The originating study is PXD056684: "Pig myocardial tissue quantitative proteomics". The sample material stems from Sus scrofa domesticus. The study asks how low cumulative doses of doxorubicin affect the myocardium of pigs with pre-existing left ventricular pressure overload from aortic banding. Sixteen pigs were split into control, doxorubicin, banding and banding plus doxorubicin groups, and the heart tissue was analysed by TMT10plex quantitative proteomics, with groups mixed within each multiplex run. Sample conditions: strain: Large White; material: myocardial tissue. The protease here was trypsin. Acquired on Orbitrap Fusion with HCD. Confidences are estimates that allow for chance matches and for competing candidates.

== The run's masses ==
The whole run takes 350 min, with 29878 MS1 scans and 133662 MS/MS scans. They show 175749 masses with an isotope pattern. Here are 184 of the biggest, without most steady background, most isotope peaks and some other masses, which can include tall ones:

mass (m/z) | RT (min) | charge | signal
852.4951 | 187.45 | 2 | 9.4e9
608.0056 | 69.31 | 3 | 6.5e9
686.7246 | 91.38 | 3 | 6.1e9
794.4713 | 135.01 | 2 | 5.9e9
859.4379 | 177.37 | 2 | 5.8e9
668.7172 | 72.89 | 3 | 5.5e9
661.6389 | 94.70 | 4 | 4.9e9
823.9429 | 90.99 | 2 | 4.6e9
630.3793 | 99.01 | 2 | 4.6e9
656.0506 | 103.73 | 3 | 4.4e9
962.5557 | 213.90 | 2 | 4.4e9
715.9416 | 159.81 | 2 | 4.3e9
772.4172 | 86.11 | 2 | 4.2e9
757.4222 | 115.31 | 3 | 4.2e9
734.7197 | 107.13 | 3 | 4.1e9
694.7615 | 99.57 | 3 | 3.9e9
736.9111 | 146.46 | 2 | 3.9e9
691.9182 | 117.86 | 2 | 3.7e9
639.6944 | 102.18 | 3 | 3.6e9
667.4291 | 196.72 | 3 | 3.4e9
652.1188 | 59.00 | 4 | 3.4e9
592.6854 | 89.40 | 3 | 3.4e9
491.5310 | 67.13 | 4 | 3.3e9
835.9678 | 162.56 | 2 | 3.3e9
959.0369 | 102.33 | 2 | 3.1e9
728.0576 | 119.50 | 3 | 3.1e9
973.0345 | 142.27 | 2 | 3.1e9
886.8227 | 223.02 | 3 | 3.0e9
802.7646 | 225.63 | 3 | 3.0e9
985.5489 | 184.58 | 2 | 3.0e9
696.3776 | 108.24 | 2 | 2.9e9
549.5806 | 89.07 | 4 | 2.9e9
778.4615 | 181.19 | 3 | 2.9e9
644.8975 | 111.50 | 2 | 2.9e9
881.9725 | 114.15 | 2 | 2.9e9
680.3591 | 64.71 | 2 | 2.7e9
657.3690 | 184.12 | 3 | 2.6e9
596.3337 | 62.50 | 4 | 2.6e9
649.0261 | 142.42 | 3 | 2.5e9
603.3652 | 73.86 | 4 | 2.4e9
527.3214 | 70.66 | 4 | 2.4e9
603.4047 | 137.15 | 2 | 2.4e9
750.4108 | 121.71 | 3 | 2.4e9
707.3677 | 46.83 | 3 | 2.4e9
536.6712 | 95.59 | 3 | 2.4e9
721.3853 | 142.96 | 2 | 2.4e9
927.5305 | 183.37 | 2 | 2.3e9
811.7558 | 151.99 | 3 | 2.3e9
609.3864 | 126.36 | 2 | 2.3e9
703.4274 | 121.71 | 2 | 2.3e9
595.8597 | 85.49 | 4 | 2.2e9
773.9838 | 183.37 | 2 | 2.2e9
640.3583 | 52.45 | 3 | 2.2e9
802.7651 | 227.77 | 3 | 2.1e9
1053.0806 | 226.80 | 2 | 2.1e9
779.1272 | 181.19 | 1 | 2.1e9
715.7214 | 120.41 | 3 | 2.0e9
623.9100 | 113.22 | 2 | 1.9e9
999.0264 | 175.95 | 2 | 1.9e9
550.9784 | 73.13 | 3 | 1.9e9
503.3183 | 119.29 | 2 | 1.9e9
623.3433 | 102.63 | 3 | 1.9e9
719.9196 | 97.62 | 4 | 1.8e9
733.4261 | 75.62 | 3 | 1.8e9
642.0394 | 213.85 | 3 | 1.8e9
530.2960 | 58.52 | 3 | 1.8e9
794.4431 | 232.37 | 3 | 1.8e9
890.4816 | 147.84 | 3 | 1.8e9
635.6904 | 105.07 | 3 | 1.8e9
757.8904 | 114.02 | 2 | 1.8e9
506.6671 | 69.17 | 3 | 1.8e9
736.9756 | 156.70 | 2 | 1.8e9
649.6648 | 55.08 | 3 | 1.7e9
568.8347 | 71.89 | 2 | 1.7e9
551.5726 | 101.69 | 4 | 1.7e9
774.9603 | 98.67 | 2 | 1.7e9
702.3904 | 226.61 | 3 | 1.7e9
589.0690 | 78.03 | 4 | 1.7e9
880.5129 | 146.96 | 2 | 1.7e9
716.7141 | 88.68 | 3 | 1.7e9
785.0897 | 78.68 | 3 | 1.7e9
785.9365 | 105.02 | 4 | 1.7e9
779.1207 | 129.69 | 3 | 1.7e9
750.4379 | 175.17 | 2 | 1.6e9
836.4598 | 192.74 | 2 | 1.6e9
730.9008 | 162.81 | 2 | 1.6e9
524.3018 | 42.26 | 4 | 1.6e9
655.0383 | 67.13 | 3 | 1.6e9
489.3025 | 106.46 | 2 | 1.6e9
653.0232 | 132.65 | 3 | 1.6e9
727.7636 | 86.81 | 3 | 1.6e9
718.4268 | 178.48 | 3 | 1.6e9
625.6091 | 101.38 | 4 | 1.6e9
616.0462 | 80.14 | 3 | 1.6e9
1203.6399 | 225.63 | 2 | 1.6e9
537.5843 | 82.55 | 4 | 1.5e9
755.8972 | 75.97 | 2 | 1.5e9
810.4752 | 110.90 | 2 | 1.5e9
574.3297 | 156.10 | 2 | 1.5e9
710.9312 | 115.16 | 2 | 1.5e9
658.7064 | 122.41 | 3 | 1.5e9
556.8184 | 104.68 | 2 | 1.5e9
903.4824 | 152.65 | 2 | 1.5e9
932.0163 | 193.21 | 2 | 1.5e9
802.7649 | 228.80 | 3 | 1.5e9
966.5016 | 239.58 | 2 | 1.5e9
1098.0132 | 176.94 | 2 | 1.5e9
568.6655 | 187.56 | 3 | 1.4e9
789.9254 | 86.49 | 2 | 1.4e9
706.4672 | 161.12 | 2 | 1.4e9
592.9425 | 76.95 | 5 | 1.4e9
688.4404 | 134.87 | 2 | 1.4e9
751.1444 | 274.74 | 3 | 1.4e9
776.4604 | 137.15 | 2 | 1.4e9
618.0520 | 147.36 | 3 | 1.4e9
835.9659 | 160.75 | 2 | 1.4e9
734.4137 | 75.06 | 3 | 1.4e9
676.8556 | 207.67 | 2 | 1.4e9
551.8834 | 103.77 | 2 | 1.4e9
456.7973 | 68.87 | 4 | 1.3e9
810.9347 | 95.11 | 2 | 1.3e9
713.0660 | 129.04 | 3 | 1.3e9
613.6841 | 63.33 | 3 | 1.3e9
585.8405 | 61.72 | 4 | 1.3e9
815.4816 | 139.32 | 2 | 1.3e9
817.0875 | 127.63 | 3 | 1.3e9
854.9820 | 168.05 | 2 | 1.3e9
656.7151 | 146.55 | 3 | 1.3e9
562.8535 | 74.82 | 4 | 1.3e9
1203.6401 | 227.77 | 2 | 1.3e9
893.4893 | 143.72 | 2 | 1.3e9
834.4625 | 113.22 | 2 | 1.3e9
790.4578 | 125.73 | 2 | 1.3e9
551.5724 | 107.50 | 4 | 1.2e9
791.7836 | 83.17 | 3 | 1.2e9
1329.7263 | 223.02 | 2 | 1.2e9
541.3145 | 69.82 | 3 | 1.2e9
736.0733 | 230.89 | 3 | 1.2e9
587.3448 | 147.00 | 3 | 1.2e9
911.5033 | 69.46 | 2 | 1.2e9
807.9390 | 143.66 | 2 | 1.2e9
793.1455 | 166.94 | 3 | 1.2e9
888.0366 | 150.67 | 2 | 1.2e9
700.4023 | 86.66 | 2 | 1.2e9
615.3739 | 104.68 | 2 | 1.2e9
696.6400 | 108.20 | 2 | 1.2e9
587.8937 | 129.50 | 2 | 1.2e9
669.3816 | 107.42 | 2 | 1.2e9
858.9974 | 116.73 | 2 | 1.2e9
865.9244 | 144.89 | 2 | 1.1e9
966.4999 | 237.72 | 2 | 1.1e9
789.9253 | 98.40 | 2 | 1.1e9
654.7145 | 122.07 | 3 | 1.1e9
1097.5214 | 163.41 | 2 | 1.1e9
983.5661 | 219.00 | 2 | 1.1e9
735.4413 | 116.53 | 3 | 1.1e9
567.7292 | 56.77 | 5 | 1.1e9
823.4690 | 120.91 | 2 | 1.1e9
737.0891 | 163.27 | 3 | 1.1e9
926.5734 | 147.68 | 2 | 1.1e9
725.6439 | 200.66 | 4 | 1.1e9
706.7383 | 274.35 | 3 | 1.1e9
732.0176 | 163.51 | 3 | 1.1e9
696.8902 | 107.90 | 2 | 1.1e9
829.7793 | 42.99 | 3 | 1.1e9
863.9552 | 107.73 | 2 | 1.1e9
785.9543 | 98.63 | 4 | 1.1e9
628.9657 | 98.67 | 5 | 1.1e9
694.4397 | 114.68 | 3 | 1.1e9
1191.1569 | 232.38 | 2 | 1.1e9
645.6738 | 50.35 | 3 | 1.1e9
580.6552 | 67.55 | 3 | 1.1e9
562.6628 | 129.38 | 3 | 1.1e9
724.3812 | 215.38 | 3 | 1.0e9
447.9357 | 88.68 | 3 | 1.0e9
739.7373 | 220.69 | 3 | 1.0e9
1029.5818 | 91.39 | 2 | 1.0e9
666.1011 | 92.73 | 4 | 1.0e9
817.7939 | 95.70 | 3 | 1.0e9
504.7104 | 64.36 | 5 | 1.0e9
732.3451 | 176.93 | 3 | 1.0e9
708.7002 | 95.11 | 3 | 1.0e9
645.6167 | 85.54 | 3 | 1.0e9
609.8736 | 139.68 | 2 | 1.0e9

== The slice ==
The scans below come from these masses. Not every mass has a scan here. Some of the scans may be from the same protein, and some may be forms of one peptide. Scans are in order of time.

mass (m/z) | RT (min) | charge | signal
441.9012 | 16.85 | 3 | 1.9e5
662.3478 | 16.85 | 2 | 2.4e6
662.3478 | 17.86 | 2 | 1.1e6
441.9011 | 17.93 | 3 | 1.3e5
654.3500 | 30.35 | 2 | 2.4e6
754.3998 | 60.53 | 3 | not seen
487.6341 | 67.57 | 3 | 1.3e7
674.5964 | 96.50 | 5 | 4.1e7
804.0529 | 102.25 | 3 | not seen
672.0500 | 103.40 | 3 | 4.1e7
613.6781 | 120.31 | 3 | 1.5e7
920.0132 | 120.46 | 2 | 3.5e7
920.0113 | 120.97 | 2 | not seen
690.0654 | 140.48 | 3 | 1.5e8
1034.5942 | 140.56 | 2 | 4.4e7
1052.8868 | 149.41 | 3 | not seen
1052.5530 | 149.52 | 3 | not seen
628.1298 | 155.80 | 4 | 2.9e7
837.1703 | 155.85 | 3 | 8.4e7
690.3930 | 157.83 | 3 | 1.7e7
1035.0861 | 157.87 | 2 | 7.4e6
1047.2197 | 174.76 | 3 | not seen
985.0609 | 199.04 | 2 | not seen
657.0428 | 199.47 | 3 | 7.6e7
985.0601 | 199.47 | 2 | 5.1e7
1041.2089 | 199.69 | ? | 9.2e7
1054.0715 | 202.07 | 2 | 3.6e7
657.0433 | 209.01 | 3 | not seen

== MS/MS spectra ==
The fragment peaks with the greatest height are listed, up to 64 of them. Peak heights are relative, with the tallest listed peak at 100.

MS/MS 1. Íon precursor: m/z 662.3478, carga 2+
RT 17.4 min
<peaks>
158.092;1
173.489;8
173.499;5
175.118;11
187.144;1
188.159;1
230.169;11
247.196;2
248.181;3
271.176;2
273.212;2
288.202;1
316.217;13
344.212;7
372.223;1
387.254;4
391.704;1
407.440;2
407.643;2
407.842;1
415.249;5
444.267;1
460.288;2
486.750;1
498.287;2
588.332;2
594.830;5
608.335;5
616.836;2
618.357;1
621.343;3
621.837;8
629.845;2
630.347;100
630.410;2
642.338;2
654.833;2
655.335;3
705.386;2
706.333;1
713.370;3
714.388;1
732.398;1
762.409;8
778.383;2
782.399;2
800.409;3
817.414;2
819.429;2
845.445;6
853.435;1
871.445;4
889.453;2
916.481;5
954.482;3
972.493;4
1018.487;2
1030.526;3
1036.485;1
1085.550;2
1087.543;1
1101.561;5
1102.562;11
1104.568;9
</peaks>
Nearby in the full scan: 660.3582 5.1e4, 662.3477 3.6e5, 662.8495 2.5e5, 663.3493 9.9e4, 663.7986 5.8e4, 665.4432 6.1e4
Matched peaks: 175.118 (y1 +R); 288.202 (y2 +I); 460.288 (y4 +AT); 618.357 (y6 +AS); 705.386 (y7 +S); 762.409 (y8 +G); 344.212 (b1 +(tmt)-N); 415.249 (b2 +A); 706.333 (b5 +M(ox)GS); 1036.485 (b9); 158.092 (y1-NH3); 271.176 (y2-NH3); 372.223 (y3-NH3); 845.445 (y9-CH4SO); 916.481 (y10-CH4SO); 498.287 (b3-CH4SO); 642.338 (b5-CH4SO); 800.409 (b7-CH4SO); 871.445 (b8-CH4SO); 972.493 (b9-CH4SO); 1018.487 (b9-H2O); 316.217 (a1); 387.254 (a2); 630.347 (parent-CH4SO++); 230.169 (tag ion)
Match: (tmt)-NAM(ox)GSASATIR (99%)

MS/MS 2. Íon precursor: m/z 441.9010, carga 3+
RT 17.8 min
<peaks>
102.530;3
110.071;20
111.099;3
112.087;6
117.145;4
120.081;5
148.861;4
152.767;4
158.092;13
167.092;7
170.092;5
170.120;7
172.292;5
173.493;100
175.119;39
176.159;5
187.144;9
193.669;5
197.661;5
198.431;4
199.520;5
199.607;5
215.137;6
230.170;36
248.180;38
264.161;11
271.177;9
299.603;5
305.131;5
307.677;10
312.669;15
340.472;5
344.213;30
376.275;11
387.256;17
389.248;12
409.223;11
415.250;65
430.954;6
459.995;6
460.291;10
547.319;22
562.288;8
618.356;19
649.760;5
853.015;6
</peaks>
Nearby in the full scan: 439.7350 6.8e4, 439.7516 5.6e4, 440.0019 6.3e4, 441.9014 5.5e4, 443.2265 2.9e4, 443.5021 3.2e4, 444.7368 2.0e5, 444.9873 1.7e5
The same neutral mass as scan 1, at another charge and at about the same time. Recurring here: that scan's b1, b2, y1, y4 and y6.
Matched peaks: 175.119 (y1 +R); 389.248 (y3 +TI); 460.291 (y4 +A); 547.319 (y5 +S); 618.356 (y6 +A); 344.213 (b1 +(tmt)-N); 415.250 (b2 +A); 562.288 (b3 +M(ox)); 158.092 (y1-NH3); 271.177 (y2-NH3); 387.256 (a2); 112.087 (imm. R-NH3); 230.170 (tag ion)
Match: (tmt)-NAM(ox)GSASATIR (99%)

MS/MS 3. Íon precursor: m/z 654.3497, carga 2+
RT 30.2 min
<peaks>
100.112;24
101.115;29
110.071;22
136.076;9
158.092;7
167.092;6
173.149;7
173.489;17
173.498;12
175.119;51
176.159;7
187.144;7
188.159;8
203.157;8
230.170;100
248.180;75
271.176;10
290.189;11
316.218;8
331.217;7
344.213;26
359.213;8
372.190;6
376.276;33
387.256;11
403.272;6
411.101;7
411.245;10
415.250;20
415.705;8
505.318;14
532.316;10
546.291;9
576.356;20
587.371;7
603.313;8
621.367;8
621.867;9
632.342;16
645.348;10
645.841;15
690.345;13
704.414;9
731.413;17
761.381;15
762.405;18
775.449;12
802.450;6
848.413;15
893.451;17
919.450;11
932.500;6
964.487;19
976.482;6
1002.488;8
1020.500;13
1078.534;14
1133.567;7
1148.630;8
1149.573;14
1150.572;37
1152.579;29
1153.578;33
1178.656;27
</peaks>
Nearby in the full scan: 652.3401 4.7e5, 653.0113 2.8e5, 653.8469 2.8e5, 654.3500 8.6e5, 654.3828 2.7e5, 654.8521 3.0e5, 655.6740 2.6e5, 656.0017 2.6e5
Relative to scan 1, the neutral mass is about 16.00 Da lighter. Shared peaks include that scan's b1, b2, y1 and y8. Moved by the same mass: scan 1's b5 to 690.345, b9 to 1020.500.
Matched peaks: 175.119 (y1 +R); 762.405 (y8); 893.451 (y9 +M); 964.487 (y10 +A); 344.213 (b1 +(tmt)-N); 415.250 (b2 +A); 546.291 (b3 +M); 603.313 (b4 +G); 690.345 (b5 +S); 761.381 (b6 +A); 848.413 (b7 +S); 919.450 (b8 +A); 1020.500 (b9 +T); 158.092 (y1-NH3); 271.176 (y2-NH3); 1002.488 (b9-H2O); 316.218 (a1); 387.256 (a2); 645.348 (parent-H2O++); 645.841 (parent-NH3++); 230.170 (tag ion)
Match: (tmt)-NAMGSASATIR (99%)

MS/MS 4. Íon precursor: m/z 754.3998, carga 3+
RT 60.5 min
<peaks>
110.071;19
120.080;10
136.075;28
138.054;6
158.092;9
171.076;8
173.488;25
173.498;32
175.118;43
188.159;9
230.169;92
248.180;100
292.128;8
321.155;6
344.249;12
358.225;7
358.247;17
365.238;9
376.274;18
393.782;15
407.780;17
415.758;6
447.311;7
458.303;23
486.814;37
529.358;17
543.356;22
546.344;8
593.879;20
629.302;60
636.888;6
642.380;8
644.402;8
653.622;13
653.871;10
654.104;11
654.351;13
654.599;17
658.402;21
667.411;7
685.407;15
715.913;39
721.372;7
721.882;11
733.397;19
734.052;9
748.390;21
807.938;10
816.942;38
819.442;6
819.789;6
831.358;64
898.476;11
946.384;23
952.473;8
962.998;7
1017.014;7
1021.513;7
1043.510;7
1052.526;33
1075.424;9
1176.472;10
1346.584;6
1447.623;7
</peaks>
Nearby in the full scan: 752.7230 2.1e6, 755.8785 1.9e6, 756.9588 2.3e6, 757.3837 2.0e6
Matched peaks: 175.118 (y1 +R); 629.302 (y4 +YQY); 831.358 (y6 +SD); 946.384 (y7 +N(deam)); 1075.424 (y8 +E); 1176.472 (y9 +T); 1346.584 (y11 +GL); 1447.623 (y12 +T); 952.473 (y14++ +K(tmt)V); 358.225 (b1 +(tmt)-Q); 358.247 (b2++ +K(tmt)); 407.780 (b3++ +V); 458.303 (b4++ +T); 486.814 (b5++ +G); 543.356 (b6++ +L); 593.879 (b7++ +T); 658.402 (b8++ +E); 715.913 (b9++ +N(deam)); 816.942 (b11++ +SD); 898.476 (b12++ +Y); 158.092 (y1-NH3); 321.155 (y2-NH3); 807.938 (b11-H2O++); 748.390 (parent-H2O+++); 292.128 (internal YQ); 136.075 (imm. Y); 230.169 (tag ion)
Match: (tmt)-QK(tmt)VTGLTEN(deam)SDYQYR (99%)

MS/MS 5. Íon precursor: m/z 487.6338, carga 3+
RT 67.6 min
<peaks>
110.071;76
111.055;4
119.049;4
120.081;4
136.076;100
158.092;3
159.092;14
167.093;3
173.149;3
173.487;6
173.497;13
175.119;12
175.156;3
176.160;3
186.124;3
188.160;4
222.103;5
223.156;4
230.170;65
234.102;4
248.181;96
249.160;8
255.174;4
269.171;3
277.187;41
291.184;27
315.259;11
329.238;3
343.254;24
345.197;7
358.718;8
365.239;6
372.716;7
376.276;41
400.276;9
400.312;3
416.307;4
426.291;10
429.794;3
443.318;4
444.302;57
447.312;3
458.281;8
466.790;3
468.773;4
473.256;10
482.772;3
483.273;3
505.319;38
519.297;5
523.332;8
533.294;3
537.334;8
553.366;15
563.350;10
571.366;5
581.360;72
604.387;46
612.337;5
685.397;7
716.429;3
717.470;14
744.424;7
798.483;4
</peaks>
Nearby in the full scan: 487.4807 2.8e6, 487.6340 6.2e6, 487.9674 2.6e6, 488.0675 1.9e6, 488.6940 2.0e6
Matched peaks: 376.276 (y1 +K(tmt)); 505.319 (y2 +E); 604.387 (y3 +V); 717.470 (y4 +I); 343.254 (b1 +(tmt)-I); 444.302 (b2 +T); 581.360 (b3 +H); 291.184 (b3++); 744.424 (b4 +Y); 372.716 (b4++); 426.291 (b2-H2O); 563.350 (b3-H2O); 315.259 (a1); 416.307 (a2); 553.366 (a3); 716.429 (a4); 110.071 (imm. H); 136.076 (imm. Y); 230.170 (tag ion)
Match: (tmt)-ITHYIVEK(tmt) (99%)

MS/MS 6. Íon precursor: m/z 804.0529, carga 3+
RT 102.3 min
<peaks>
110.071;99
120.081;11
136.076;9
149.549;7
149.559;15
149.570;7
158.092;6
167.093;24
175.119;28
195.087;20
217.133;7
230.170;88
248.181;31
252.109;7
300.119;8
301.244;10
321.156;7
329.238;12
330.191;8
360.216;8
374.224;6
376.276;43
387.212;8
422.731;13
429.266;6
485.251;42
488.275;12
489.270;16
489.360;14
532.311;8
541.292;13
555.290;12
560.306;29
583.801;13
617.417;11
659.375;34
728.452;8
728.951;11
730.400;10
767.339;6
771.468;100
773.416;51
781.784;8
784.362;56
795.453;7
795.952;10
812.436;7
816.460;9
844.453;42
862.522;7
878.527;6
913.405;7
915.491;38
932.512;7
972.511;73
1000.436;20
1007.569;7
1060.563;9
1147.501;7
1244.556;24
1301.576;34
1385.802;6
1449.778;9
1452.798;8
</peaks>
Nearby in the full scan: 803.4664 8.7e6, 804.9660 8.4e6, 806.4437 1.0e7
Matched peaks: 175.119 (y1 +R); 485.251 (y3 +FY); 784.362 (y6 +PSD); 913.405 (y7 +E); 1000.436 (y8 +S); 1147.501 (y9 +F); 1244.556 (y10 +P); 1301.576 (y11 +G); 329.238 (b1 +(tmt)-V); 489.270 (b2 +C(cam)); 560.306 (b3 +A); 659.375 (b4 +V); 773.416 (b5 +N); 844.453 (b6 +A); 915.491 (b7 +A); 972.511 (b8 +G); 555.290 (b9++ +H); 583.801 (b10++ +G); 158.092 (y1-NH3); 321.156 (y2-NH3); 767.339 (y6-NH3); 301.244 (a1); 532.311 (a3); 816.460 (a6); 167.093 (internal GH-CO); 195.087 (internal GH); 252.109 (internal GHG); 300.119 (internal PSD); 110.071 (imm. H); 120.081 (imm. F); 136.076 (imm. Y); 230.170 (tag ion)
Match: (tmt)-VC(cam)AVNAAGHGPFSEPSDFYR (99%)

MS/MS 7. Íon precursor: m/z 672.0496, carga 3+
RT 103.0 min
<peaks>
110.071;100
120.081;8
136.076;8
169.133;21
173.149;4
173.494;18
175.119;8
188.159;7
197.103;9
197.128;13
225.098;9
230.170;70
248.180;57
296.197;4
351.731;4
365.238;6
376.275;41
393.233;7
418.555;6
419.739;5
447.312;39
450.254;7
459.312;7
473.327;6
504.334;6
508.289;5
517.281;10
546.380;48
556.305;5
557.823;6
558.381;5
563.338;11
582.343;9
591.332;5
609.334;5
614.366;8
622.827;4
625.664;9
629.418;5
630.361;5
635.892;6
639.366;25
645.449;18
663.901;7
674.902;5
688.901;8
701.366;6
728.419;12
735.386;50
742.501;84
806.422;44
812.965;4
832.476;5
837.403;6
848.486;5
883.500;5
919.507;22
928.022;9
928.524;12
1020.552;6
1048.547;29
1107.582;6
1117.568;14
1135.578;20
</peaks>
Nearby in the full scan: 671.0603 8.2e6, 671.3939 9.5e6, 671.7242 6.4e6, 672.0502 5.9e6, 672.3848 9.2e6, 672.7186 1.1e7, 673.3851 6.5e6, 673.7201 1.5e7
Matched peaks: 376.275 (y1 +K(tmt)); 447.312 (y2 +A); 546.380 (y3 +V); 645.449 (y4 +V); 742.501 (y5 +P); 393.233 (b1 +(tmt)-Y); 450.254 (b2 +G); 563.338 (b3 +I); 735.386 (b5 +GD); 806.422 (b6 +A); 919.507 (b7 +L); 1048.547 (b8 +E); 1135.578 (b9 +S); 1117.568 (b9-H2O); 365.238 (a1); 1020.552 (a8); 1107.582 (a9); 169.133 (internal PV-CO); 197.103 (internal SH-CO); 197.128 (internal PV); 225.098 (internal SH); 296.197 (internal PVV); 110.071 (imm. H); 136.076 (imm. Y); 230.170 (tag ion)
Match: (tmt)-YGIGDALESHPVVAK(tmt) (99%)

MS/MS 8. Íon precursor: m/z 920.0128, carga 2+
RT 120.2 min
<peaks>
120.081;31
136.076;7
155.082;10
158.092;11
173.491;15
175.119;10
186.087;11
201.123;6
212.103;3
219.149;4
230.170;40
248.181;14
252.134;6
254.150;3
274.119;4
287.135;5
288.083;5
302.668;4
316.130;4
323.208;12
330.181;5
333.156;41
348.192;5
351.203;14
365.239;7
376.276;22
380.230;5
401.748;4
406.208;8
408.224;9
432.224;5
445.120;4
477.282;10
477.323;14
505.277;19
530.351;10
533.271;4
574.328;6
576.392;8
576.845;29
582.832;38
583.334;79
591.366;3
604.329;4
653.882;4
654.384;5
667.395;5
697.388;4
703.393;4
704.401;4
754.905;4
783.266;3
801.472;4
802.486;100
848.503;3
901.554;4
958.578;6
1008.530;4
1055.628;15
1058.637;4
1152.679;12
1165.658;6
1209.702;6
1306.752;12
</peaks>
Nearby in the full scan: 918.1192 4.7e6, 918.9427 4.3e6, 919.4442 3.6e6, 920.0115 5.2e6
Matched peaks: 376.276 (y1 +K(tmt)); 477.323 (y2 +T); 576.392 (y3 +V); 802.486 (y5 +PE); 901.554 (y6 +V); 958.578 (y7 +G); 1055.628 (y8 +P); 1152.679 (y9 +P); 576.845 (y9++); 1209.702 (y10 +G); 1306.752 (y11 +P); 653.882 (y11++); 704.401 (y12++ +T); 186.087 (b2 +NA); 333.156 (b3 +F); 432.224 (b4 +V); 533.271 (b5 +T); 316.130 (b3-NH3); 158.092 (a2); 505.277 (a5); 155.082 (internal PG); 201.123 (internal VT); 252.134 (internal PGP); 254.150 (internal PGV); 330.181 (internal FVT-H2O); 348.192 (internal FVT); 351.203 (internal PPGV); 406.208 (internal PGPPG); 120.081 (imm. F); 230.170 (tag ion); 654.384 (y11++ iso1)
Match: NAFVTPGPPGVPEVTK(tmt) (99%)

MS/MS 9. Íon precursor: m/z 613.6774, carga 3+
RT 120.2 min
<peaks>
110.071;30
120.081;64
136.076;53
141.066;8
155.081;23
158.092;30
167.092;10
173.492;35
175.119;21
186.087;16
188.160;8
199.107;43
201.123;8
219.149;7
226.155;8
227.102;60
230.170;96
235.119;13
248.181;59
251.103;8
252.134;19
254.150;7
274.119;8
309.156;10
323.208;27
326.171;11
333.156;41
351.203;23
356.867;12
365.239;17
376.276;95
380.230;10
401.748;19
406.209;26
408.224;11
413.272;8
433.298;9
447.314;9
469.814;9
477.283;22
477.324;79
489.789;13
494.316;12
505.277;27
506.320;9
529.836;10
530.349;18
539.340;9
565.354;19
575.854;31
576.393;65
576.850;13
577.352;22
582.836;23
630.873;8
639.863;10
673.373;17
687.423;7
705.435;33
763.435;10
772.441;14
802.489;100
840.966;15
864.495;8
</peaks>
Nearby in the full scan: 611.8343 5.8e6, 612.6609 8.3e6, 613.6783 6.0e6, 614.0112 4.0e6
Same neutral mass as scan 8, in a different charge state and at about the same time. The peaks in common include scan 8's b2, b3, y1, y2, y3, y5 and y9++.
Matched peaks: 376.276 (y1 +K(tmt)); 477.324 (y2 +T); 576.393 (y3 +V); 705.435 (y4 +E); 802.489 (y5 +P); 401.748 (y5++); 576.850 (y9++); 186.087 (b2 +NA); 333.156 (b3 +F); 687.423 (y4-H2O); 158.092 (a2); 252.134 (internal PGP); 254.150 (internal PGV); 309.156 (internal GPPG); 326.171 (internal VPE); 351.203 (internal PPGV); 406.209 (internal PGPPG); 505.277 (internal PGPPGV); 120.081 (imm. F); 230.170 (tag ion)
Match: NAFVTPGPPGVPEVTK(tmt) (99%)

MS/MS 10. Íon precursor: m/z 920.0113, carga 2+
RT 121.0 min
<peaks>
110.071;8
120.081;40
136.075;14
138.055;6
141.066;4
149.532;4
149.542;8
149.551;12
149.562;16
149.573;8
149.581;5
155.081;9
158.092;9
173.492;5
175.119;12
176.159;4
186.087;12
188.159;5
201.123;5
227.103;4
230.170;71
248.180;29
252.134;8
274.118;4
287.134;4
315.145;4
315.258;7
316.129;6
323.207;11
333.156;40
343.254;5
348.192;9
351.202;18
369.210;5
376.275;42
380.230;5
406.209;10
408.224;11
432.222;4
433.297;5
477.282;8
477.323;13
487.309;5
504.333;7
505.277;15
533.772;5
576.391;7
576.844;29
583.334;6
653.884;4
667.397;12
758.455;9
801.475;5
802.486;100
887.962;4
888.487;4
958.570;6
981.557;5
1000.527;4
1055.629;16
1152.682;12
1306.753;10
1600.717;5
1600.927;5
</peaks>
The same neutral mass as scan 9, at another charge. Shared peaks include scan 9's b2, b3, y1, y2, y3, y5 and y9++.
Matched peaks: 376.275 (y1 +K(tmt)); 477.323 (y2 +T); 576.391 (y3 +V); 802.486 (y5 +PE); 958.570 (y7 +GV); 1055.629 (y8 +P); 1152.682 (y9 +P); 576.844 (y9++); 1306.753 (y11 +PG); 653.884 (y11++); 186.087 (b2 +NA); 333.156 (b3 +F); 432.222 (b4 +V); 315.145 (b3-H2O); 316.129 (b3-NH3); 158.092 (a2); 155.081 (internal PG); 201.123 (internal VT); 227.103 (internal PE); 252.134 (internal PGP); 348.192 (internal FVT); 351.202 (internal PPGV); 406.209 (internal PGPPG); 505.277 (internal PGPPGV); 120.081 (imm. F); 230.170 (tag ion)
Match: NAFVTPGPPGVPEVTK(tmt) (99%)

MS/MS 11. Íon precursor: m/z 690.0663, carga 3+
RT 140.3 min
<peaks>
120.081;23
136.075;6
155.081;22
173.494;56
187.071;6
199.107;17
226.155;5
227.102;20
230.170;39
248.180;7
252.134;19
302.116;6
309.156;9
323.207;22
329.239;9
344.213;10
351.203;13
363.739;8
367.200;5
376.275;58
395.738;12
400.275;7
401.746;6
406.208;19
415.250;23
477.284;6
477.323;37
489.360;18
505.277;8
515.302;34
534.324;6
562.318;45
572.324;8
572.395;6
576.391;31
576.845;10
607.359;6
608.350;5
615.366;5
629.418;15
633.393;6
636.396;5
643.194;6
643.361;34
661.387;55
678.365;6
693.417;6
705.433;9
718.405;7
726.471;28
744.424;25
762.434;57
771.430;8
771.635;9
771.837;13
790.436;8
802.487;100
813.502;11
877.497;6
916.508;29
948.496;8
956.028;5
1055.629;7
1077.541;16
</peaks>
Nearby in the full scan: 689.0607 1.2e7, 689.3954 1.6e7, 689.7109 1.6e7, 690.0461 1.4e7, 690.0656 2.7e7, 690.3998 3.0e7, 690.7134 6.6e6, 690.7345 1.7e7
Compared with scan 8, the neutral mass is about 229.17 Da heavier. The peaks in common include that scan's y1, y2, y3, y5, y8 and y9++. Shifted by that mass: that scan's b2 to 415.250, b3 to 562.318, b4 to 661.387, b5 to 762.434.
Matched peaks: 376.275 (y1 +K(tmt)); 477.323 (y2 +T); 576.391 (y3 +V); 705.433 (y4 +E); 802.487 (y5 +P); 401.746 (y5++); 1055.629 (y8 +PGV); 576.845 (y9++ +P); 344.213 (b1 +(tmt)-N); 415.250 (b2 +A); 562.318 (b3 +F); 661.387 (b4 +V); 762.434 (b5 +T); 916.508 (b7 +PG); 744.424 (b5-H2O); 534.324 (a3); 633.393 (a4); 155.081 (internal PG); 199.107 (internal TP); 227.102 (internal PE); 252.134 (internal PGP); 309.156 (internal GPPG); 351.203 (internal PPGV); 406.208 (internal PGPPG); 505.277 (internal PGPPGV); 120.081 (imm. F); 230.170 (tag ion)
Match: (tmt)-NAFVTPGPPGVPEVTK(tmt) (99%)

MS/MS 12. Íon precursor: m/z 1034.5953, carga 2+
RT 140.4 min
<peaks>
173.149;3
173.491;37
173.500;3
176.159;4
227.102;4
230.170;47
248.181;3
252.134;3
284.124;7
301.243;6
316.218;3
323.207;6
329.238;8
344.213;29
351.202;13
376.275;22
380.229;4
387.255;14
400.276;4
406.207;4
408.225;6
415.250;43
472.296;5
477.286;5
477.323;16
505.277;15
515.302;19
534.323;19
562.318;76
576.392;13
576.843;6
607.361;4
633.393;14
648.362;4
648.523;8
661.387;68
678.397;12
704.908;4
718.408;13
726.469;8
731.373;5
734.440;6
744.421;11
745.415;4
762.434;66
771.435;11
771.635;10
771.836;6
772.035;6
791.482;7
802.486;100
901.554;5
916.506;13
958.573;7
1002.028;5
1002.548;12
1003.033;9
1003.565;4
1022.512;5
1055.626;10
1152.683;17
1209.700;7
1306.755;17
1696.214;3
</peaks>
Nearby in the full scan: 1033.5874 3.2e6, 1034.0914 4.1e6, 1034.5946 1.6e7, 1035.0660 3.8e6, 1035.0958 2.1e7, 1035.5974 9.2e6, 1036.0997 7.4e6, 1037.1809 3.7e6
The same neutral mass as scan 11, at another charge and at about the same time. Shared peaks include that scan's b5, b7, y1, y2, y3, y5, y8 and y9++.
Matched peaks: 376.275 (y1 +K(tmt)); 477.323 (y2 +T); 576.392 (y3 +V); 802.486 (y5 +PE); 901.554 (y6 +V); 958.573 (y7 +G); 1055.626 (y8 +P); 1152.683 (y9 +P); 576.843 (y9++); 1209.700 (y10 +G); 1306.755 (y11 +P); 344.213 (b1 +(tmt)-N); 415.250 (b2 +A); 562.318 (b3 +F); 661.387 (b4 +V); 762.434 (b5 +T); 916.506 (b7 +PG); 744.421 (b5-H2O); 316.218 (a1); 387.255 (a2); 534.323 (a3); 633.393 (a4); 734.440 (a5); 227.102 (internal PE); 252.134 (internal PGP); 351.202 (internal PPGV); 406.207 (internal PGPPG); 505.277 (internal PGPPGV); 230.170 (tag ion)
Match: (tmt)-NAFVTPGPPGVPEVTK(tmt) (99%)

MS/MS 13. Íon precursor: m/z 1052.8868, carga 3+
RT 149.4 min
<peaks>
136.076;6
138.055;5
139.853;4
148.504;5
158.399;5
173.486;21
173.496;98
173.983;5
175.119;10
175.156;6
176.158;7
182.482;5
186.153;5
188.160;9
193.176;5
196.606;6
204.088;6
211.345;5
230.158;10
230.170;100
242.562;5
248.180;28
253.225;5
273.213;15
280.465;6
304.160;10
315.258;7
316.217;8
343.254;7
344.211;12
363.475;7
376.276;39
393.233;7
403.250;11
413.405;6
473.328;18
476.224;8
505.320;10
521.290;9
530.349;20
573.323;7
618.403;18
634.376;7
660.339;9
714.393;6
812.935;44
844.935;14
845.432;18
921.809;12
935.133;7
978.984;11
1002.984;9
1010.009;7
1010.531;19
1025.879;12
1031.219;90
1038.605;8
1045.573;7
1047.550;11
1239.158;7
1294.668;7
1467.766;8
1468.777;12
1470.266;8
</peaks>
Matched peaks: 376.276 (y1 +K(tmt)); 505.320 (y2 +E); 618.403 (y3 +L); 1038.605 (y7); 1467.766 (y12); 1239.158 (y21++); 344.211 (b1 +(tmt)-N); 844.935 (b13++); 1010.009 (b17++); 714.393 (b5-CH4SO); 316.217 (a1); 403.250 (a2); 1031.219 (parent-CH4SO+++); 136.076 (imm. Y); 230.170 (tag ion); 845.432 (b13++ iso1); 1468.777 (y12 iso1)
Match: (tmt)-NSM(ox)TVVWSRPVADGGSEVSGYILEK(tmt) as its M+1 isotope (60%) or (tmt)-NSMTVVWSRP(ox)VADGGSEVSGYILEK(tmt) as its M+1 isotope (25%)

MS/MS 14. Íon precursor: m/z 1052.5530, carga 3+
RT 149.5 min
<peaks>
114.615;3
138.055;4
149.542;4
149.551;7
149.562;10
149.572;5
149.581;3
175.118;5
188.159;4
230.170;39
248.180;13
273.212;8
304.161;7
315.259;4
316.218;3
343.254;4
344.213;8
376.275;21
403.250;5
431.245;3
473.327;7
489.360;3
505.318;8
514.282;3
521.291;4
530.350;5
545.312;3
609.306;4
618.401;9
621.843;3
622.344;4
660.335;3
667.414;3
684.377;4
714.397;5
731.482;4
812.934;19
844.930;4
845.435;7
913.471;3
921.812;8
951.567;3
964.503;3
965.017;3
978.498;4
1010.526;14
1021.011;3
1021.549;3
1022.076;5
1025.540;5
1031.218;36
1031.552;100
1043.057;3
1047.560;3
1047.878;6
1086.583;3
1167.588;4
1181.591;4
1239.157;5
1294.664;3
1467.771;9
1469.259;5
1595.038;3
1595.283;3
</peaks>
Matched peaks: 376.275 (y1 +K(tmt)); 505.318 (y2 +E); 618.401 (y3 +L); 731.482 (y4 +I); 951.567 (y6 +GY); 1467.771 (y12); 1239.157 (y21++); 344.213 (b1 +(tmt)-N); 431.245 (b2 +S); 844.930 (b13++); 514.282 (b3-CH4SO); 714.397 (b5-CH4SO); 316.218 (a1); 403.250 (a2); 1031.218 (parent-CH4SO+++); 230.170 (tag ion); 845.435 (b13++ iso1); 1031.552 (parent-CH4SO+++ iso1)
Match: (tmt)-NSM(ox)TVVWSRPVADGGSEVSGYILEK(tmt) (90%)

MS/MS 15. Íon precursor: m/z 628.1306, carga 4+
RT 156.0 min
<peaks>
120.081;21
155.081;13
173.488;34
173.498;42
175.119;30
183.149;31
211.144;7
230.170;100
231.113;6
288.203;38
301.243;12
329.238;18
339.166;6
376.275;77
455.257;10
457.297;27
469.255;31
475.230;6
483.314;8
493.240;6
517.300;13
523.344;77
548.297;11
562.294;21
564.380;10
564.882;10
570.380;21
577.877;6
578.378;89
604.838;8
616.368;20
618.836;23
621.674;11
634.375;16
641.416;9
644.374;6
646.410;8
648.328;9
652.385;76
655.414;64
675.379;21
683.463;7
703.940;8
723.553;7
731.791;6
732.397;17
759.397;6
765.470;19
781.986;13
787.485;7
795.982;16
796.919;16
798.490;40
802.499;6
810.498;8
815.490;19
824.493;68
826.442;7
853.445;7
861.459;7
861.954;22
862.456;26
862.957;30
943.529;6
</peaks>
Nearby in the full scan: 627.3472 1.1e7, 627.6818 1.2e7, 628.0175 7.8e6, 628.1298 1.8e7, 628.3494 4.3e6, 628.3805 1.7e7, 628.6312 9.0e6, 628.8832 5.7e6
Matched peaks: 376.275 (y1 +K(tmt)); 523.344 (y2 +F); 652.385 (y3 +E); 765.470 (y4 +I); 329.238 (b1 +(tmt)-V); 457.297 (b2 +Q); 570.380 (b3 +I); 683.463 (b4 +L); 798.490 (b5 +D); 578.378 (b6++ +K(tmt)); 655.414 (b8++ +PG); 703.940 (b9++ +P); 795.982 (b11++ +PS); 824.493 (b12++ +G); 634.375 (y3-H2O); 646.410 (b8-H2O++); 815.490 (b12-H2O++); 301.243 (a1); 155.081 (internal PG); 183.149 (internal PI-CO); 211.144 (internal PI); 339.166 (internal GPPS); 493.240 (internal PGPPSG); 120.081 (imm. F); 230.170 (tag ion)
Match: (tmt)-VQILDK(tmt)PGPPSGPIEFK(tmt) (99%)

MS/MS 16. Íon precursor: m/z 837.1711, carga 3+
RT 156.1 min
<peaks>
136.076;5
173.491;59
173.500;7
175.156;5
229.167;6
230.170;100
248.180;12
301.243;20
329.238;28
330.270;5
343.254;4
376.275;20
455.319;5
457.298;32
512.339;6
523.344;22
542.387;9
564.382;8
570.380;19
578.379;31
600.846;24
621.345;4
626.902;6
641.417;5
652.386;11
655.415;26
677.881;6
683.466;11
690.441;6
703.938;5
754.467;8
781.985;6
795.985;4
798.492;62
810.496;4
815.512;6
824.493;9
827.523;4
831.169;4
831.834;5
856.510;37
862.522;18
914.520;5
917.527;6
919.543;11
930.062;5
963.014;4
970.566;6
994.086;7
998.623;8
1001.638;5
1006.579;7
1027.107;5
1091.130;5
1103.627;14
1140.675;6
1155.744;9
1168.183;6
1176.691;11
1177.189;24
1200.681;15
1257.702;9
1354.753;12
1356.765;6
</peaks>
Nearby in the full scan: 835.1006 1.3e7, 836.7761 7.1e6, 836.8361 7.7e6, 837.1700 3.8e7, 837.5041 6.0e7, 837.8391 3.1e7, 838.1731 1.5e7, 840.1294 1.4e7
Same neutral mass as scan 15, at another charge and at about the same time. Shared peaks include scan 15's b6++, b8++, b9++, b11++, b12++, y1, y2 and y3.
Matched peaks: 376.275 (y1 +K(tmt)); 523.344 (y2 +F); 652.386 (y3 +E); 862.522 (y5 +PI); 919.543 (y6 +G); 1006.579 (y7 +S); 1103.627 (y8 +P); 1200.681 (y9 +P); 600.846 (y9++); 1257.702 (y10 +G); 1354.753 (y11 +P); 677.881 (y11++); 856.510 (y12++ +K(tmt)); 970.566 (y14++ +LD); 1027.107 (y15++ +I); 1091.130 (y16++ +Q); 329.238 (b1 +(tmt)-V); 457.298 (b2 +Q); 570.380 (b3 +I); 683.466 (b4 +L); 798.492 (b5 +D); 1155.744 (b6 +K(tmt)); 578.379 (b6++); 626.902 (b7++ +P); 655.415 (b8++ +G); 703.938 (b9++ +P); 795.985 (b11++ +PS); 824.493 (b12++ +G); 994.086 (b15++ +PIE); 301.243 (a1); 542.387 (a3); 831.169 (parent-H2O+++); 455.319 (internal K(tmt)P); 512.339 (internal K(tmt)PG); 230.170 (tag ion)
Match: (tmt)-VQILDK(tmt)PGPPSGPIEFK(tmt) (99%)

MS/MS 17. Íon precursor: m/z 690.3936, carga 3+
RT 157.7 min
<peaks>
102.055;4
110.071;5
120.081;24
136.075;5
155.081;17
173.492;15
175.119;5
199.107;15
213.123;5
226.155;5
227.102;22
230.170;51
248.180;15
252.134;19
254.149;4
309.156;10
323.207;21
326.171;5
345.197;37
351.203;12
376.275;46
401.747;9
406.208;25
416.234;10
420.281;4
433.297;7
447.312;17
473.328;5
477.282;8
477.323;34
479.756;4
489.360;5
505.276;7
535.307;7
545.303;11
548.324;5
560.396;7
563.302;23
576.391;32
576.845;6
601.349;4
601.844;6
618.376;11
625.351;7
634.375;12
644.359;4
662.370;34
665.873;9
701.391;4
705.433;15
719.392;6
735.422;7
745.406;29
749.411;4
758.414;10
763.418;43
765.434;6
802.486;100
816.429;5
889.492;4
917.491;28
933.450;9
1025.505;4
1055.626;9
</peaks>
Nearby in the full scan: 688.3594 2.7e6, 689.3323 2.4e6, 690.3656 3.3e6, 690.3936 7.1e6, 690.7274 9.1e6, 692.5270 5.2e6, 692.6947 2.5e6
Relative to scan 11, the neutral mass is about 0.98 Da heavier. Shared peaks include scan 11's y1, y2, y3, y4, y5, y5++, y8 and y9++. Shifted by that mass: scan 11's b1 to 345.197, b2 to 416.234, b3 to 563.302, b4 to 662.370, b5 to 763.418.
Matched peaks: 376.275 (y1 +K(tmt)); 477.323 (y2 +T); 576.391 (y3 +V); 705.433 (y4 +E); 802.486 (y5 +P); 401.747 (y5++); 1055.626 (y8 +PGV); 576.845 (y9++ +P); 345.197 (b1 +(tmt)-N(deam)); 416.234 (b2 +A); 563.302 (b3 +F); 662.370 (b4 +V); 763.418 (b5 +T); 917.491 (b7 +PG); 644.359 (b4-H2O); 745.406 (b5-H2O); 535.307 (a3); 634.375 (a4); 735.422 (a5); 889.492 (a7); 155.081 (internal PG); 199.107 (internal TP); 227.102 (internal PE); 252.134 (internal PGP); 254.149 (internal PGV); 309.156 (internal GPPG); 326.171 (internal VPE); 351.203 (internal PPGV); 406.208 (internal PGPPG); 505.276 (internal PGPPGV); 102.055 (imm. E); 120.081 (imm. F); 230.170 (tag ion)
Match: (tmt)-N(deam)AFVTPGPPGVPEVTK(tmt) (99%)

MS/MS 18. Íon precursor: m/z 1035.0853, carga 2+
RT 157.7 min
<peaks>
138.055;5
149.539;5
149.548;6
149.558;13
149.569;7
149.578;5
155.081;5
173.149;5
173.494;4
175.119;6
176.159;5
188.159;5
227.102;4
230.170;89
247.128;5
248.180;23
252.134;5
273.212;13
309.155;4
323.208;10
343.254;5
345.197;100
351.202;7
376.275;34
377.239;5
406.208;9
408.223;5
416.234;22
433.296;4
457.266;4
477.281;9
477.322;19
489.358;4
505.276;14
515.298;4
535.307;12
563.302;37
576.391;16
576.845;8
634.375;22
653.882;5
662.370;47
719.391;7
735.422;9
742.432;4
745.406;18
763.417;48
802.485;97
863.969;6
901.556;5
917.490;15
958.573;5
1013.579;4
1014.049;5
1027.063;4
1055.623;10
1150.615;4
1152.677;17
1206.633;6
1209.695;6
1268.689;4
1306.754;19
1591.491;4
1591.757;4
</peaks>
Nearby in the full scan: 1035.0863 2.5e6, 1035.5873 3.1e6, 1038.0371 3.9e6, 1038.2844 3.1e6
The same neutral mass as scan 17, at another charge and at about the same time. Shared peaks include that scan's b5, b7, y1, y2, y3, y5, y8 and y9++.
Matched peaks: 376.275 (y1 +K(tmt)); 477.322 (y2 +T); 576.391 (y3 +V); 802.485 (y5 +PE); 901.556 (y6 +V); 958.573 (y7 +G); 1055.623 (y8 +P); 1152.677 (y9 +P); 576.845 (y9++); 1209.695 (y10 +G); 1306.754 (y11 +P); 653.882 (y11++); 345.197 (b1 +(tmt)-N(deam)); 416.234 (b2 +A); 563.302 (b3 +F); 662.370 (b4 +V); 763.417 (b5 +T); 917.490 (b7 +PG); 745.406 (b5-H2O); 1150.615 (b10-H2O); 535.307 (a3); 634.375 (a4); 735.422 (a5); 155.081 (internal PG); 227.102 (internal PE); 252.134 (internal PGP); 309.155 (internal GPPG); 351.202 (internal PPGV); 406.208 (internal PGPPG); 505.276 (internal PGPPGV); 230.170 (tag ion)
Match: (tmt)-N(deam)AFVTPGPPGVPEVTK(tmt) (99%)

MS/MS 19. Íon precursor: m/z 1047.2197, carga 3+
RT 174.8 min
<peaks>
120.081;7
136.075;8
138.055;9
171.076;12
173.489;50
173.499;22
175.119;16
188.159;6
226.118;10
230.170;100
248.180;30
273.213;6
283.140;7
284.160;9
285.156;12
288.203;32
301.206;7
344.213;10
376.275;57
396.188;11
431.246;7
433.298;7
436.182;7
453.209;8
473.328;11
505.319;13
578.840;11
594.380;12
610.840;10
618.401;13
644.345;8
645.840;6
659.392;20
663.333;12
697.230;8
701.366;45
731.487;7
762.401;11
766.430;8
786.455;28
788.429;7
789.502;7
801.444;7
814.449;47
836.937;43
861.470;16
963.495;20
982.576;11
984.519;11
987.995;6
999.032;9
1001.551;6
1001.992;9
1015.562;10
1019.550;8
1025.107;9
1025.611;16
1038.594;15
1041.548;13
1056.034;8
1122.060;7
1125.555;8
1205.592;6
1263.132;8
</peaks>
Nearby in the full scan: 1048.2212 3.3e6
Relative to scan 14, this peptide measures about 16.00 Da lighter. The peaks in common include that scan's b1, b2, y1, y2, y3 and y4. Shifted by that mass, divided by the ion's charge: scan 14's b13++ to 836.937.
Matched peaks: 376.275 (y1 +K(tmt)); 505.319 (y2 +E); 618.401 (y3 +L); 731.487 (y4 +I); 1038.594 (y7 +SGY); 344.213 (b1 +(tmt)-N); 431.246 (b2 +S); 663.333 (b4 +MT); 762.401 (b5 +V); 861.470 (b6 +V); 645.840 (b9++ +WSR); 836.937 (b13++); 1001.992 (b17++); 1041.548 (parent-NH3+++); 136.075 (imm. Y); 230.170 (tag ion)
Match: (tmt)-NSMTVVWSRPVADGGSEVSGYILEK(tmt) (99%)

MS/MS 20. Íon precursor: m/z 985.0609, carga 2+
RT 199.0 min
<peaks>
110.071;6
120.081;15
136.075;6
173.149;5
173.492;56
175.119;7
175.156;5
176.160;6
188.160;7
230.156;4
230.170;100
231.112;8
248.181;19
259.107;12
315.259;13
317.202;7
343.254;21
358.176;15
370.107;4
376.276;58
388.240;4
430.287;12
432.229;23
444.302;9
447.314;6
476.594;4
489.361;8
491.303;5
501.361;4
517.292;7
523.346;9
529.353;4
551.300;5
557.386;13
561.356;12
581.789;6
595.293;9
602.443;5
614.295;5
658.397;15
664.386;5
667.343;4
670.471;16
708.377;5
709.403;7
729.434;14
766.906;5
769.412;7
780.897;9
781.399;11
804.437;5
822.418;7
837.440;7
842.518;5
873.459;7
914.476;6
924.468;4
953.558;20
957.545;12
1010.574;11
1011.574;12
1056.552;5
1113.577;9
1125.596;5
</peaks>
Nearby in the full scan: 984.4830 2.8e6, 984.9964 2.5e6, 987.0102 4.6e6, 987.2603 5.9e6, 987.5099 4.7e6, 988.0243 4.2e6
Matched peaks: 376.276 (y1 +K(tmt)); 447.314 (y2 +A); 561.356 (y4 +GG); 1056.552 (y9); 1113.577 (y10 +G); 343.254 (b1 +(tmt)-I); 444.302 (b2 +T); 557.386 (b3 +L); 670.471 (b4 +L); 430.287 (y2-NH3); 315.259 (a1); 230.170 (tag ion)
Match: (tmt)-ITLLWGPPADDGGAK(tmt) (99%)
Probable co-eluting peptide: (tmt)-LSVEALNSLTGEFK(tmt), charge 2, m/z 983.56; its peaks: 523.346 (y2); 529.353 (b3); 658.397 (b4); 729.434 (b5); 842.518 (b6); 1010.574 (y7)

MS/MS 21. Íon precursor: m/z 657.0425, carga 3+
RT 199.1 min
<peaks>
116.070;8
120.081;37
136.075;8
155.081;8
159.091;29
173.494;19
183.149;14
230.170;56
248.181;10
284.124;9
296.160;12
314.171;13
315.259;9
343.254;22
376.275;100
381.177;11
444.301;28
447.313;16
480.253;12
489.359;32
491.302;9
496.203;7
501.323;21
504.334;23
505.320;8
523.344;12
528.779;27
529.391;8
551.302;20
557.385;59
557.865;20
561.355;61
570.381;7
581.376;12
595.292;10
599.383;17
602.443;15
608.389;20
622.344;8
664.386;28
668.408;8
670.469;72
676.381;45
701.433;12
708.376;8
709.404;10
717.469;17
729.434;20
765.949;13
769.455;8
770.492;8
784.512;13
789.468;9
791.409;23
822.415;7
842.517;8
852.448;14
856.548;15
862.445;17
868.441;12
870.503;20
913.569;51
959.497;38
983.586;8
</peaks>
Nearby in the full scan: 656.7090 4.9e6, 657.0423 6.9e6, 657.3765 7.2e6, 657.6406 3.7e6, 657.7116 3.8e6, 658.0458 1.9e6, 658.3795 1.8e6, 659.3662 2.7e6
Same neutral mass as scan 20, in a different charge state and at about the same time. The peaks in common include that scan's b1, b2, b3, b4, y1, y2 and y4.
Matched peaks: 376.275 (y1 +K(tmt)); 447.313 (y2 +A); 504.334 (y3 +G); 561.355 (y4 +G); 676.381 (y5 +D); 791.409 (y6 +D); 862.445 (y7 +A); 959.497 (y8 +P); 480.253 (y8++); 528.779 (y9++ +P); 343.254 (b1 +(tmt)-I); 444.301 (b2 +T); 557.385 (b3 +L); 670.469 (b4 +L); 856.548 (b5 +W); 913.569 (b6 +G); 315.259 (a1); 529.391 (a3); 155.081 (internal GP); 284.124 (internal PAD); 381.177 (internal PPAD); 496.203 (internal PPADD); 159.091 (imm. W); 230.170 (tag ion)
Match: (tmt)-ITLLWGPPADDGGAK(tmt) (99%)

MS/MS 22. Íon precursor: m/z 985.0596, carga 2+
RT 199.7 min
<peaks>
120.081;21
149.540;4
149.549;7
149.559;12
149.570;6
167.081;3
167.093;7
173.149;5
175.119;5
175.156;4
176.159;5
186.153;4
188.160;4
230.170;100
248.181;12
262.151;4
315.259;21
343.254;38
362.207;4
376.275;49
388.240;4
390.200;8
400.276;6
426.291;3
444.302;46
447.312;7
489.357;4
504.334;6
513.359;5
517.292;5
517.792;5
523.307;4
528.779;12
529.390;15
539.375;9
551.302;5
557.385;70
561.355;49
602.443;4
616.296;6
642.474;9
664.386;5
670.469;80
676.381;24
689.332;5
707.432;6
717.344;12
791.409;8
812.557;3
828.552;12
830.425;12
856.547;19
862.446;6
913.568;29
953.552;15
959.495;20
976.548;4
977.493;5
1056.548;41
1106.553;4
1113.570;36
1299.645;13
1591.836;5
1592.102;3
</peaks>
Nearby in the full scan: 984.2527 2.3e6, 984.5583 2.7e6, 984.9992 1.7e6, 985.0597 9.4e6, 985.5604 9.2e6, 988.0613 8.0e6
Same neutral mass as scan 21, at another charge. Recurring here: that scan's y2, y3, y4, y5, y6, y7, y8 and y9++.
Matched peaks: 376.275 (y1 +K(tmt)); 447.312 (y2 +A); 504.334 (y3 +G); 561.355 (y4 +G); 676.381 (y5 +D); 791.409 (y6 +D); 862.446 (y7 +A); 959.495 (y8 +P); 1056.548 (y9 +P); 528.779 (y9++); 1113.570 (y10 +G); 1299.645 (y11 +W); 343.254 (b1 +(tmt)-I); 444.302 (b2 +T); 557.385 (b3 +L); 670.469 (b4 +L); 856.547 (b5 +W); 913.568 (b6 +G); 426.291 (b2-H2O); 539.375 (b3-H2O); 315.259 (a1); 529.390 (a3); 642.474 (a4); 828.552 (a5); 976.548 (parent-NH3++); 230.170 (tag ion)
Match: (tmt)-ITLLWGPPADDGGAK(tmt) (99%)

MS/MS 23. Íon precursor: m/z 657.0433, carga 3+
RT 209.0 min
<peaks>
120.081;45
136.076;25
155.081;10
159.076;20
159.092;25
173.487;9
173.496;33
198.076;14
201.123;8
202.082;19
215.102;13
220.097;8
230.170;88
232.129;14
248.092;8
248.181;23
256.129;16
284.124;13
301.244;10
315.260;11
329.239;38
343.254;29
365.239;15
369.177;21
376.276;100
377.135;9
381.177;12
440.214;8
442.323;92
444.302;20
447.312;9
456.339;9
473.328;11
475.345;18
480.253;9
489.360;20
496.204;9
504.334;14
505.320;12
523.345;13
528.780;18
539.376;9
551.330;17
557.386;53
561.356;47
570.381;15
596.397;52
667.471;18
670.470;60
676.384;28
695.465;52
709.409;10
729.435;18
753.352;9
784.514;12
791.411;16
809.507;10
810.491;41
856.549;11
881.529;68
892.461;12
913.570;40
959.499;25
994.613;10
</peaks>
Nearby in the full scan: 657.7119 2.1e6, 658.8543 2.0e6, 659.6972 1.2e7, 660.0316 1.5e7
Same neutral mass as scan 20, in a different charge state, but 10 min later. Shared peaks include that scan's b1, b2, b3, b4, y1, y2 and y4.
Matched peaks: 376.276 (y1 +K(tmt)); 447.312 (y2 +A); 504.334 (y3 +G); 561.356 (y4 +G); 676.384 (y5 +D); 791.411 (y6 +D); 959.499 (y8 +PA); 480.253 (y8++); 528.780 (y9++ +P); 343.254 (b1 +(tmt)-I); 444.302 (b2 +T); 557.386 (b3 +L); 670.470 (b4 +L); 856.549 (b5 +W); 913.570 (b6 +G); 539.376 (b3-H2O); 315.260 (a1); 284.124 (internal PAD); 381.177 (internal PPAD); 496.204 (internal PPADD); 159.092 (imm. W); 230.170 (tag ion)
Match: (tmt)-ITLLWGPPADDGGAK(tmt) (99%)
Probable co-eluting peptide: (tmt)-VLPGVDALSNV, charge 2, m/z 656.89; its peaks: 232.129 (y2); 442.323 (b2); 596.397 (b4); 695.465 (b5); 810.491 (b6); 881.529 (b7); 994.613 (b8)

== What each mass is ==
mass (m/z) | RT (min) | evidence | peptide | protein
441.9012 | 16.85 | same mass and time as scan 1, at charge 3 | (tmt)-NAM(ox)GSASATIR | Titin (A0A8D1CN76)
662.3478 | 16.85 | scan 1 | (tmt)-NAM(ox)GSASATIR | Titin (A0A8D1CN76)
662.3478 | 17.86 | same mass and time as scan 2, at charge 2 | (tmt)-NAM(ox)GSASATIR | Titin (A0A8D1CN76)
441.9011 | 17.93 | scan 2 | (tmt)-NAM(ox)GSASATIR | Titin (A0A8D1CN76)
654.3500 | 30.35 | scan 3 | (tmt)-NAMGSASATIR | Titin (A0A8D1CN76)
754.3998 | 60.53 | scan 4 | (tmt)-QK(tmt)VTGLTEN(deam)SDYQYR | Titin (A0A8D1CN76)
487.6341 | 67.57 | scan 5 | (tmt)-ITHYIVEK(tmt) | Titin (A0A8D1CN76)
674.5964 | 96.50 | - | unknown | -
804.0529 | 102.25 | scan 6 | (tmt)-VC(cam)AVNAAGHGPFSEPSDFYR | Titin (A0A8D1CN76)
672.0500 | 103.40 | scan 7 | (tmt)-YGIGDALESHPVVAK(tmt) | Titin (A0A8D1CN76)
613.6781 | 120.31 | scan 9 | NAFVTPGPPGVPEVTK(tmt) | Titin (A0A8D1CN76)
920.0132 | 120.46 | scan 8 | NAFVTPGPPGVPEVTK(tmt) | Titin (A0A8D1CN76)
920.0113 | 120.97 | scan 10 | NAFVTPGPPGVPEVTK(tmt) | Titin (A0A8D1CN76)
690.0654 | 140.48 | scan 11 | (tmt)-NAFVTPGPPGVPEVTK(tmt) | Titin (A0A8D1CN76)
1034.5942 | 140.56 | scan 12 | (tmt)-NAFVTPGPPGVPEVTK(tmt) | Titin (A0A8D1CN76)
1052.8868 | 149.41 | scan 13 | (tmt)-NSM(ox)TVVWSRPVADGGSEVSGYILEK(tmt) as its M+1 isotope (uncertain) | Titin (A0A8D1CN76), if the peptide is right
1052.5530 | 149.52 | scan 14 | (tmt)-NSM(ox)TVVWSRPVADGGSEVSGYILEK(tmt) | Titin (A0A8D1CN76)
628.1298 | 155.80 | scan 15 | (tmt)-VQILDK(tmt)PGPPSGPIEFK(tmt) | Titin (A0A8D1CN76)
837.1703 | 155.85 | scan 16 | (tmt)-VQILDK(tmt)PGPPSGPIEFK(tmt) | Titin (A0A8D1CN76)
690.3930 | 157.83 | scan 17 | (tmt)-N(deam)AFVTPGPPGVPEVTK(tmt) | Titin (A0A8D1CN76)
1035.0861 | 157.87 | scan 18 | (tmt)-N(deam)AFVTPGPPGVPEVTK(tmt) | Titin (A0A8D1CN76)
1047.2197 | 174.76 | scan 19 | (tmt)-NSMTVVWSRPVADGGSEVSGYILEK(tmt) | Titin (A0A8D1CN76)
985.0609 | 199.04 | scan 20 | (tmt)-ITLLWGPPADDGGAK(tmt) | Titin (A0A8D1CN76)
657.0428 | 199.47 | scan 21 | (tmt)-ITLLWGPPADDGGAK(tmt) | Titin (A0A8D1CN76)
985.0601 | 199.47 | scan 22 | (tmt)-ITLLWGPPADDGGAK(tmt) | Titin (A0A8D1CN76)
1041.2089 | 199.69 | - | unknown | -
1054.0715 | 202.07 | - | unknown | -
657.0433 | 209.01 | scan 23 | (tmt)-ITLLWGPPADDGGAK(tmt) | Titin (A0A8D1CN76)

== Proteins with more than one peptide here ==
- Scans 1, 2, 3, 4, 5, 6, 7, 8, 9, 10, 11, 12, 14, 15, 16, 17, 18, 19, 20, 21, 22 and 23: 9 peptides of Titin (A0A8D1CN76). These scans cover residues 20546-20573, 20580-20602, 20643-20673, 20677-20701 and 20722-20756 of its 27023 residues. Scan 13 may belong here too.